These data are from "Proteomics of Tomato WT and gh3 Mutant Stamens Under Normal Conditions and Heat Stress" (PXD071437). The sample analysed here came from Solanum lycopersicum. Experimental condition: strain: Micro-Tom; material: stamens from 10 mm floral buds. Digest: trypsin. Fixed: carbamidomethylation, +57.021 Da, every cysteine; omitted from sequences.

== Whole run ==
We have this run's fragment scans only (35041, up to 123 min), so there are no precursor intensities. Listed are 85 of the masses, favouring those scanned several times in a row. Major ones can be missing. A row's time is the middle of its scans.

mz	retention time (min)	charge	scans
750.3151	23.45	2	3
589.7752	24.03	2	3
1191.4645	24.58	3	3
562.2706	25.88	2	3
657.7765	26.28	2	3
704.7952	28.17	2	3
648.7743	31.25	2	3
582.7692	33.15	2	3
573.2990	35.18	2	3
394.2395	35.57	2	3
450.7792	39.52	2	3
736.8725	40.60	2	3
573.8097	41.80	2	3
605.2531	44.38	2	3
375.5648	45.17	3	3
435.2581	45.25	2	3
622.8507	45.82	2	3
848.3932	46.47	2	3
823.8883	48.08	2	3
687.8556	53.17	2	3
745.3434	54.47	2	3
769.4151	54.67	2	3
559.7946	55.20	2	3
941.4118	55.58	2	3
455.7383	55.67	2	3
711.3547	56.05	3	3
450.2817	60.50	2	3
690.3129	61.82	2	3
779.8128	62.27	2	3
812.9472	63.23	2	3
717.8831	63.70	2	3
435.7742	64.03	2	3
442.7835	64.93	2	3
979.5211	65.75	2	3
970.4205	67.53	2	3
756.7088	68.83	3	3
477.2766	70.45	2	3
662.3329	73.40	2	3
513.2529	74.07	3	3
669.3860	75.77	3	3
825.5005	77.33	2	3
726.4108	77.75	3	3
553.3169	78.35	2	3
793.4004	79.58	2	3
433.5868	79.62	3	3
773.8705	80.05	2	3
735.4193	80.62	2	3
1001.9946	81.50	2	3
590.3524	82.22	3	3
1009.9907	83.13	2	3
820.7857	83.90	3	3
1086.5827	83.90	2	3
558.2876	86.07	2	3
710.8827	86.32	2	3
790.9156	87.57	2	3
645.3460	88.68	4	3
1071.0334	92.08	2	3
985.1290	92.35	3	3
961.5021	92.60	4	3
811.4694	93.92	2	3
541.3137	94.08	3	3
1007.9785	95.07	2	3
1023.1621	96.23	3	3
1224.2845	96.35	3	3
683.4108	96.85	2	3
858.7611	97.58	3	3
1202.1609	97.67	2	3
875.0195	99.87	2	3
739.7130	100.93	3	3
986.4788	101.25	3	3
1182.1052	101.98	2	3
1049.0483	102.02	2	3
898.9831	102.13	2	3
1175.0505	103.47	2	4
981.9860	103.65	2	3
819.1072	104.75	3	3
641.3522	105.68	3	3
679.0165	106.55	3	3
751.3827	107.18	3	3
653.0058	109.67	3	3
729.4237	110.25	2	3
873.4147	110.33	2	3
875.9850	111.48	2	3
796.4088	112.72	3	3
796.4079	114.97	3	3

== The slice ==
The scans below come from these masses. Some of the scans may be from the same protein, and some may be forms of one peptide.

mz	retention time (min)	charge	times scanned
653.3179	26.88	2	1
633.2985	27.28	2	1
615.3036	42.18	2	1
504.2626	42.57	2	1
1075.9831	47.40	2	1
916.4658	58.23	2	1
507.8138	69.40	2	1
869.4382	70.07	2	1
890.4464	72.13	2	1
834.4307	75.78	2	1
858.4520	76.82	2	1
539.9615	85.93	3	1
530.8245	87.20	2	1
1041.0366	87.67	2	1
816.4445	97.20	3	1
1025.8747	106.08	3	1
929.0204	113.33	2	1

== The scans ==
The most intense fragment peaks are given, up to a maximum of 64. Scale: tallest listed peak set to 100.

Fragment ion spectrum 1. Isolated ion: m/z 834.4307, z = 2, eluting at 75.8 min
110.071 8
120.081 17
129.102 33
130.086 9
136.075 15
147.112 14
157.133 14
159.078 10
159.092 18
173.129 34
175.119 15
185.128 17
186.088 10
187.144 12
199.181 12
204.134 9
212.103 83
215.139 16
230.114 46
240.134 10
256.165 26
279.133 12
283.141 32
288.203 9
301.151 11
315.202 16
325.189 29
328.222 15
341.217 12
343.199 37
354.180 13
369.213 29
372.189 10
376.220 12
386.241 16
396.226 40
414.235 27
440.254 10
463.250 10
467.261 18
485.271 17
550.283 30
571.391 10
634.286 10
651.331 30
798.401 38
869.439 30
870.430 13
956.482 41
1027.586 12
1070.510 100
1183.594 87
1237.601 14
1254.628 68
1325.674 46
Possible identities: {"ASALAALNSAFTSSSAAK": 0.99}
Protein: a variant or close relative of HP domain-containing protein (LOC101268090, A0A3Q7GSF7)
Ion assignments: 147.11 (y1), 376.22 (y4), 463.25 (y5), 550.28 (y6), 651.33 (y7), 798.40 (y8), 869.44 (y9), 956.48 (y10), 1070.51 (y11), 1183.59 (y12), 1254.63 (y13), 1325.67 (y14), 159.08 (b2), 230.11 (b3), 343.20 (b4), 414.24 (b5), 485.27 (b6), 129.10 (y1-18), 130.09 (y1-17), 1237.60 (y13-17), 212.10 (b3-18), 325.19 (b4-18), 396.23 (b5-18), 467.26 (b6-18), 315.20 (a4), 386.24 (a5), 157.13 (int(AL-28)), 185.13 (int(AL)), 256.17 (int(ALA)), 120.08 (immonium F)

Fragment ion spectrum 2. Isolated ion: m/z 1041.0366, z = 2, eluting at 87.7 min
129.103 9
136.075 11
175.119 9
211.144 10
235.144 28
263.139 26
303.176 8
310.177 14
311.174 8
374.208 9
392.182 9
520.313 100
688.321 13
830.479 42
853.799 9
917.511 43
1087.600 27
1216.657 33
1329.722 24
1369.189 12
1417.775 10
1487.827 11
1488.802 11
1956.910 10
Possible identities: {"YVEMAASLEGLSPNVPLYK": 0.99}
Protein: HP domain-containing protein (LOC101268090, A0A3Q7GSF7)
Ion assignments: 310.18 (y2), 520.31 (y4), 830.48 (y7), 917.51 (y8), 1216.66 (y11), 263.14 (b2), 392.18 (b3), 129.10 (y1-18), 235.14 (a2), 211.14 (int(PL)), 311.17 (int(PNV)), 374.21 (int(PLY)), 136.08 (immonium Y)

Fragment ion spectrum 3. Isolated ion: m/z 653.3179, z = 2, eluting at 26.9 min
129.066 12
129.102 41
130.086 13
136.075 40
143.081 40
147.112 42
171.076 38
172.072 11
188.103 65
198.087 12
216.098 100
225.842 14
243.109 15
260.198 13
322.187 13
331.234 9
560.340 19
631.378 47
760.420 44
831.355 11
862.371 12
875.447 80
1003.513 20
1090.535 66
Possible identities: {"NTSQDEAGTAAIK": 0.99}
Protein: HP domain-containing protein (LOC101268090, A0A3Q7GSF7)
Ion assignments: 147.11 (y1), 260.20 (y2), 331.23 (y3), 560.34 (y6), 631.38 (y7), 760.42 (y8), 875.45 (y9), 1003.51 (y10), 1090.54 (y11), 216.10 (b2), 129.10 (y1-18), 130.09 (y1-17), 198.09 (b2-18), 188.10 (a2), 129.07 (int(AG)), 143.08 (int(AA))

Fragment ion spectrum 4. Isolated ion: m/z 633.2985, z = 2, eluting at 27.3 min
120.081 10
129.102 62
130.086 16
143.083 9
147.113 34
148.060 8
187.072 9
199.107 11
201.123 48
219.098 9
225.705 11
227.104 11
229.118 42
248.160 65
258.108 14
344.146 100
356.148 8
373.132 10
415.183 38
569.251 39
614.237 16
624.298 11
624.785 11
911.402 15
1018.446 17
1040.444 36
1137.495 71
Possible identities: {"KPEEEEFETK": 0.99}
Protein: HP domain-containing protein (LOC101268090, A0A3Q7GSF7)
Ion assignments: 147.11 (y1), 248.16 (y2), 911.40 (y7), 1040.44 (y8), 1137.50 (y9), 569.25 (y9(2+)), 1018.45 (b8), 129.10 (y1-18), 130.09 (y1-17), 624.30 (precursor-18(2+)), 624.79 (precursor-17(2+)), 199.11 (int(PE-28)), 227.10 (int(PE)), 356.15 (int(PEE)), 120.08 (immonium F)

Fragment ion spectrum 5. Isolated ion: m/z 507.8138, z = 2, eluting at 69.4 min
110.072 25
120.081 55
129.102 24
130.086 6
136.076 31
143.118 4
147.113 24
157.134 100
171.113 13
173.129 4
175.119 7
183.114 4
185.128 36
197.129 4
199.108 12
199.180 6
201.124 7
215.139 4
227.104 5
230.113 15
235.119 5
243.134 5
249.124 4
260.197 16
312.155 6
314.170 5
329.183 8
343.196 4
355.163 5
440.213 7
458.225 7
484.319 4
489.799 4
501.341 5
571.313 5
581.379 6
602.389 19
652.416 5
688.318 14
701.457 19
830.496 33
Possible identities: {"ALEVTQILK": 0.99}
Protein: a variant or close relative of HP domain-containing protein (LOC101268090, A0A3Q7GSF7)
Ion assignments: 147.11 (y1), 260.20 (y2), 501.34 (y4), 602.39 (y5), 701.46 (y6), 830.50 (y7), 185.13 (b2), 314.17 (b3), 129.10 (y1-18), 130.09 (y1-17), 484.32 (y4-17), 157.13 (a2), 173.13 (int(VT-28)), 183.11 (int(VT-18)), 201.12 (int(VT)), 215.14 (int(LE-28)), 230.11 (int(TQ)), 243.13 (int(LE)), 329.18 (int(VTQ)), 343.20 (int(TQI)), 458.23 (int(EVTQ))

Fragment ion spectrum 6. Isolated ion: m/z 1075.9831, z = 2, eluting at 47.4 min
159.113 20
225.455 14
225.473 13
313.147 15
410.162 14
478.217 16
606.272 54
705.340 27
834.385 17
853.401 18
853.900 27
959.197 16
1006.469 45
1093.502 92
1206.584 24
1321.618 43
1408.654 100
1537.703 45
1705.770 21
Possible identities: {"SVDSGPAESDLSTAEVQDSEK": 0.99}
Protein: HP domain-containing protein (LOC101268090, A0A3Q7GSF7)
Ion assignments: 478.22 (y4), 606.27 (y5), 705.34 (y6), 834.39 (y7), 1006.47 (y9), 1093.50 (y10), 1206.58 (y11), 1321.62 (y12), 1408.65 (y13), 1537.70 (y14), 1705.77 (y16), 853.40 (y16(2+)), 159.11 (a2), 853.90 (y16(2+)+i)

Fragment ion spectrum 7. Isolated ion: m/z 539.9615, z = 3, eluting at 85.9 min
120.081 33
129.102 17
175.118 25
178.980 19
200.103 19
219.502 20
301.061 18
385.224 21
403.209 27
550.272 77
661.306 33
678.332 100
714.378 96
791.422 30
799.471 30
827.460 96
Possible identities: {"RLDLESLIQFNNR": 0.99}
Protein: Nucleoporin autopeptidase (LOC101245750, A0A3Q7FVJ8)
Ion assignments: 175.12 (y1), 403.21 (y3), 550.27 (y4), 678.33 (y5), 791.42 (y6), 385.22 (b3), 714.38 (b6), 827.46 (b7), 661.31 (y5-17), 799.47 (a7), 120.08 (immonium F)

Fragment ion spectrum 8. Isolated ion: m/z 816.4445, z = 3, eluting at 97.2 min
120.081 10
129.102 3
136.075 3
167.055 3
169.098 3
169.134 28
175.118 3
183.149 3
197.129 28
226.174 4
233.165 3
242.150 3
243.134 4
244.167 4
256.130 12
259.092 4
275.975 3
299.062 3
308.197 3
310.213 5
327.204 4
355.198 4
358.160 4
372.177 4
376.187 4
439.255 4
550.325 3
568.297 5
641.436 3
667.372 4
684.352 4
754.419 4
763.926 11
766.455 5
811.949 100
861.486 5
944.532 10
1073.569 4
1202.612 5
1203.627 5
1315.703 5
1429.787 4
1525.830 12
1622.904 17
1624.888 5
Possible identities: {"SAPVIEEVPPLLEEGGKLEVWR": 0.90}
Protein: HP domain-containing protein (LOC101268090, A0A3Q7GSF7)
Ion assignments: 175.12 (y1), 944.53 (y8), 1073.57 (y9), 1202.61 (y10), 1315.70 (y11), 1525.83 (y13), 1622.90 (y14), 811.95 (y14(2+)), 861.49 (y15(2+)), 256.13 (b3), 355.20 (b4), 754.42 (y13-18(2+)), 327.20 (a4), 169.10 (int(AP)), 169.13 (int(PV-28)), 197.13 (int(PV)), 243.13 (int(IE)), 259.09 (int(EE)), 308.20 (int(PPL)), 310.21 (int(PVI)), 358.16 (int(EEV)), 372.18 (int(IEE)), 439.26 (int(PVIE)), 550.33 (int(PPLLE)), 568.30 (int(PVIEE))

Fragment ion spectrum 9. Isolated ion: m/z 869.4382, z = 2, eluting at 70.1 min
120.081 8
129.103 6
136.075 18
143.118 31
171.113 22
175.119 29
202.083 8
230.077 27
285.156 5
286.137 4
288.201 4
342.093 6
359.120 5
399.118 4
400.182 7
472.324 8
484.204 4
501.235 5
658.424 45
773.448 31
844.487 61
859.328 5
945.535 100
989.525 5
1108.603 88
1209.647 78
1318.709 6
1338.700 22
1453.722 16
Possible identities: {"GLNDETYTADSVALIR": 0.99}
Protein: HP domain-containing protein (LOC101268090, A0A3Q7GSF7)
Ion assignments: 175.12 (y1), 288.20 (y2), 472.32 (y4), 658.42 (y6), 773.45 (y7), 844.49 (y8), 945.54 (y9), 1108.60 (y10), 1209.65 (y11), 1338.70 (y12), 1453.72 (y13), 171.11 (b2), 285.16 (b3), 400.18 (b4), 143.12 (a2), 202.08 (int(ND-28)), 230.08 (int(ND)), 359.12 (int(NDE)), 136.08 (immonium Y)

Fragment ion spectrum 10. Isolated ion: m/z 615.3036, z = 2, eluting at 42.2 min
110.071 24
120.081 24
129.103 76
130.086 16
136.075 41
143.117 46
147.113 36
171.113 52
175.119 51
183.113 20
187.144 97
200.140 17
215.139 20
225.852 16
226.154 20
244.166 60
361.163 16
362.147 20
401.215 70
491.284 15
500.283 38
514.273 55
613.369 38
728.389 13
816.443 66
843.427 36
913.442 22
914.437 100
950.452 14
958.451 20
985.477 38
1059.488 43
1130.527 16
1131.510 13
Possible identities: {"VATDDDIVPER": 0.99}
Protein: a variant or close relative of HP domain-containing protein (LOC101268090, A0A3Q7GSF7)
Ion assignments: 175.12 (y1), 401.22 (y3), 500.28 (y4), 613.37 (y5), 728.39 (y6), 843.43 (y7), 958.45 (y8), 1059.49 (y9), 1130.53 (y10), 171.11 (b2), 143.12 (a2), 244.17 (a3)

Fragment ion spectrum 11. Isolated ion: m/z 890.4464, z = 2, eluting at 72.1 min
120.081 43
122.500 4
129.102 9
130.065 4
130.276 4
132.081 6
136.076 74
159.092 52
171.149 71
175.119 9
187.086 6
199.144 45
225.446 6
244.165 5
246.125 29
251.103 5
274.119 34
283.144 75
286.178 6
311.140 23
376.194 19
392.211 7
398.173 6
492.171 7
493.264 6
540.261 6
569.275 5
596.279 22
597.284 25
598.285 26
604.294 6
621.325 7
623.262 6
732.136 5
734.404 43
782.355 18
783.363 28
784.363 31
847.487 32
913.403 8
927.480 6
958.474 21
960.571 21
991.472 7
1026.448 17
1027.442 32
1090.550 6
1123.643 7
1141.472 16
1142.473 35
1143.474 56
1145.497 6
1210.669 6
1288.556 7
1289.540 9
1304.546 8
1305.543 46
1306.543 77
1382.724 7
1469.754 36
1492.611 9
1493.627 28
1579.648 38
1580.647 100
Possible identities: {"FYSGDSYIILQTTSGK": 0.99}
Protein: HP domain-containing protein (LOC101268090, A0A3Q7GSF7)
Ion assignments: 392.21 (y4), 493.26 (y5), 621.33 (y6), 734.40 (y7), 847.49 (y8), 960.57 (y9), 1123.64 (y10), 1210.67 (y11), 1382.72 (y13), 1469.75 (y14), 311.14 (b2), 398.17 (b3), 129.10 (y1-18), 604.29 (y6-17), 283.14 (a2), 120.08 (immonium F), 136.08 (immonium Y)

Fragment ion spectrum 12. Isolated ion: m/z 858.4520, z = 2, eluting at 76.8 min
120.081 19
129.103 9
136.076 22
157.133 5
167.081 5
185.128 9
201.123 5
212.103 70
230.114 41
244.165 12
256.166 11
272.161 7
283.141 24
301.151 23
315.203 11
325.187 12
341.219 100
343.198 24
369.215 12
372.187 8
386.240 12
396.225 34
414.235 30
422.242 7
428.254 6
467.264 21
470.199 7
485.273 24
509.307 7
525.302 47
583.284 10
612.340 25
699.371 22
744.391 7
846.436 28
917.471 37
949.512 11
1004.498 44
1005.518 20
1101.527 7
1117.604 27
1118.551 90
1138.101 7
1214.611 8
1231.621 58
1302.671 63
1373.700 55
Possible identities: {"ASALAALNSAFSSPSPPK": 0.99}
Protein: HP domain-containing protein (LOC101268090, A0A3Q7GSF7)
Ion assignments: 244.17 (y2), 341.22 (y3), 428.25 (y4), 525.30 (y5), 612.34 (y6), 699.37 (y7), 846.44 (y8), 917.47 (y9), 1004.50 (y10), 1118.55 (y11), 1231.62 (y12), 1302.67 (y13), 1373.70 (y14), 230.11 (b3), 343.20 (b4), 414.24 (b5), 485.27 (b6), 129.10 (y1-18), 1101.53 (y11-17), 1214.61 (y12-17), 212.10 (b3-18), 325.19 (b4-18), 396.23 (b5-18), 467.26 (b6-18), 315.20 (a4), 386.24 (a5), 157.13 (int(AL-28)), 185.13 (int(AL)), 256.17 (int(ALA)), 272.16 (int(SAL)), 120.08 (immonium F)

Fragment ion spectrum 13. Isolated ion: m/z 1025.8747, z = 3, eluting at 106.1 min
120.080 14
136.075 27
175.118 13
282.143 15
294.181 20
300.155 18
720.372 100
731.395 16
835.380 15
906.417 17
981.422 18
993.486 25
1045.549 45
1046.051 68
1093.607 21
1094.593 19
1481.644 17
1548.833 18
Possible identities: no peptide assigned

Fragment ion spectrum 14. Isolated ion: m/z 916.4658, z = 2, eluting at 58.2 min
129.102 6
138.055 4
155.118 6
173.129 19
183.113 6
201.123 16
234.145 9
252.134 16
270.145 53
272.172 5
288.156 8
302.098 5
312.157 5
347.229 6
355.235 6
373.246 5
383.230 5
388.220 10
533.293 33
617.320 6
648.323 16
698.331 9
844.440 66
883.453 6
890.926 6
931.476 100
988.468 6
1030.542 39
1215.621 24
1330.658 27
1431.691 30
Possible identities: {"LSSITDGQVSPVDGELSK": 0.99}
Protein: HP domain-containing protein (LOC101268090, A0A3Q7GSF7)
Ion assignments: 234.15 (y2), 347.23 (y3), 533.29 (y5), 648.32 (y6), 844.44 (y8), 931.48 (y9), 1030.54 (y10), 1215.62 (y12), 1330.66 (y13), 1431.69 (y14), 201.12 (b2), 288.16 (b3), 617.32 (b6), 129.10 (y1-18), 183.11 (b2-18), 270.15 (b3-18), 383.23 (b4-18), 883.45 (b9-18), 173.13 (a2), 302.10 (int(DGE)), 312.16 (int(PVD))

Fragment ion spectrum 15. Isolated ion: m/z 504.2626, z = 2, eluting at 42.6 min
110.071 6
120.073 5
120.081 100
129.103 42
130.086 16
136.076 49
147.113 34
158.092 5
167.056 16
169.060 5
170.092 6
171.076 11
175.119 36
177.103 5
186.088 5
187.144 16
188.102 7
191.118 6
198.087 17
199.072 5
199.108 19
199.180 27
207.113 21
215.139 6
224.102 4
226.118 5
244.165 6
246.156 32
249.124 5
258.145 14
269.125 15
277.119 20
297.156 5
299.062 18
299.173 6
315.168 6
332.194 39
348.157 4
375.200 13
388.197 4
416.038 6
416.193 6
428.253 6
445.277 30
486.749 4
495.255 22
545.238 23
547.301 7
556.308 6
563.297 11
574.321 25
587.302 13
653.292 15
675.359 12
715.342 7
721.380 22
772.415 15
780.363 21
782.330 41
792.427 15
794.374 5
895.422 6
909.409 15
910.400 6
Possible identities: {"QSAFEIGQK": 0.99}
Protein: HP domain-containing protein (LOC101268090, A0A3Q7GSF7)
Ion assignments: 147.11 (y1), 332.19 (y3), 445.28 (y4), 574.32 (y5), 792.43 (y7), 129.10 (y1-18), 130.09 (y1-17), 258.15 (y2-17), 315.17 (y3-17), 428.25 (y4-17), 556.31 (y5-18), 198.09 (b2-18), 199.07 (b2-17), 269.13 (b3-18), 416.19 (b4-18), 545.24 (b5-18), 715.34 (b7-18), 188.10 (a2), 495.26 (precursor-18(2+)), 158.09 (int(GQ-28)), 186.09 (int(GQ)), 249.12 (int(FE-28)), 277.12 (int(FE)), 299.17 (int(IGQ)), 348.16 (int(AFE)), 120.08 (immonium F)

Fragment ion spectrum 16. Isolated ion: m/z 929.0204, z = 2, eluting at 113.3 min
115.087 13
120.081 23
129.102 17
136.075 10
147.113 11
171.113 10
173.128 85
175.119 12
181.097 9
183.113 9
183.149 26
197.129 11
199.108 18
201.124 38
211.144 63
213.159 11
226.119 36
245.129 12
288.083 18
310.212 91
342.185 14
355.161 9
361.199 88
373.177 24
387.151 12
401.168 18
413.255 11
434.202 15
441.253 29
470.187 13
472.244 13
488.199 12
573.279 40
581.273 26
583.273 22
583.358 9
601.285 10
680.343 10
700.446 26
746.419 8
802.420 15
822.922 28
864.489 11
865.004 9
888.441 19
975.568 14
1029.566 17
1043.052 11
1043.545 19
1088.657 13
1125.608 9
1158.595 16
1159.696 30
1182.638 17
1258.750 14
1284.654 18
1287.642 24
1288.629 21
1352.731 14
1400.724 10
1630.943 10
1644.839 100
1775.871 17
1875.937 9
Possible identities: {"EPPQFVAIFQPMLVLK": 0.99}
Protein: HP domain-containing protein (LOC101268090, A0A3Q7GSF7)
Ion assignments: 147.11 (y1), 700.45 (y6), 975.57 (y8), 1088.66 (y9), 1159.70 (y10), 1258.75 (y11), 1630.94 (y14), 864.49 (y15(2+)), 129.10 (y1-18), 434.20 (b4-18), 581.27 (b5-18), 680.34 (b6-18), 199.11 (a2), 120.08 (immonium F)

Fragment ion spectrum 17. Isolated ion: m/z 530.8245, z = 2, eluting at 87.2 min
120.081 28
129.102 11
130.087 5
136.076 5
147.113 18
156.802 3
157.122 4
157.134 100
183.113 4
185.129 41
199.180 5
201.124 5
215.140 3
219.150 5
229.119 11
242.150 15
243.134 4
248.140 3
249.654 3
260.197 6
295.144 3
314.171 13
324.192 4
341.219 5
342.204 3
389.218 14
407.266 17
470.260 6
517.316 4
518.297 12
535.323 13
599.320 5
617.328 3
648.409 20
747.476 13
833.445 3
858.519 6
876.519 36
Possible identities: {"ALEVIQFLK": 0.99}
Protein: HP domain-containing protein (LOC101268090, A0A3Q7GSF7)
Ion assignments: 147.11 (y1), 260.20 (y2), 407.27 (y3), 535.32 (y4), 648.41 (y5), 747.48 (y6), 876.52 (y7), 185.13 (b2), 314.17 (b3), 129.10 (y1-18), 130.09 (y1-17), 517.32 (y4-18), 518.30 (y4-17), 157.13 (a2), 201.12 (int(EV-28)), 215.14 (int(LE-28)), 229.12 (int(EV)), 242.15 (int(IQ)), 243.13 (int(LE)), 324.19 (int(LEV-18)), 341.22 (int(VIQ)), 342.20 (int(LEV)), 389.22 (int(IQF)), 470.26 (int(EVIQ)), 120.08 (immonium F)

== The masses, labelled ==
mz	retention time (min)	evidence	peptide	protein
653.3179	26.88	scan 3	NTSQDEAGTAAIK	HP domain-containing protein (A0A3Q7GSF7)
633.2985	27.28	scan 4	KPEEEEFETK	HP domain-containing protein (A0A3Q7GSF7)
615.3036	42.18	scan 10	VATDDDIVPER	a variant or close relative of HP domain-containing protein (A0A3Q7GSF7)
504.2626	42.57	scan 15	QSAFEIGQK	HP domain-containing protein (A0A3Q7GSF7)
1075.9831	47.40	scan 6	SVDSGPAESDLSTAEVQDSEK	HP domain-containing protein (A0A3Q7GSF7)
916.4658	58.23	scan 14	LSSITDGQVSPVDGELSK	HP domain-containing protein (A0A3Q7GSF7)
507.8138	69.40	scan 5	ALEVTQILK	a variant or close relative of HP domain-containing protein (A0A3Q7GSF7)
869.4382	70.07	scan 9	GLNDETYTADSVALIR	HP domain-containing protein (A0A3Q7GSF7)
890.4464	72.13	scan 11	FYSGDSYIILQTTSGK	HP domain-containing protein (A0A3Q7GSF7)
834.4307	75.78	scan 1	ASALAALNSAFTSSSAAK	a variant or close relative of HP domain-containing protein (A0A3Q7GSF7)
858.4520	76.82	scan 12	ASALAALNSAFSSPSPPK	HP domain-containing protein (A0A3Q7GSF7)
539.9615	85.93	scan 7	RLDLESLIQFNNR	Nucleoporin autopeptidase (A0A3Q7FVJ8)
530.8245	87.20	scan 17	ALEVIQFLK	HP domain-containing protein (A0A3Q7GSF7)
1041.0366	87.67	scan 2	YVEMAASLEGLSPNVPLYK	HP domain-containing protein (A0A3Q7GSF7)
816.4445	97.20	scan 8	SAPVIEEVPPLLEEGGKLEVWR	HP domain-containing protein (A0A3Q7GSF7)
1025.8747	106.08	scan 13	unlabelled	-
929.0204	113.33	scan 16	EPPQFVAIFQPMLVLK	HP domain-containing protein (A0A3Q7GSF7)

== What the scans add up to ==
- Scans 1, 2, 3, 4, 5, 6, 8, 9, 10, 11, 12, 14, 15, 16 and 17: 15 peptides of HP domain-containing protein (LOC101268090, A0A3Q7GSF7) or of its close relatives.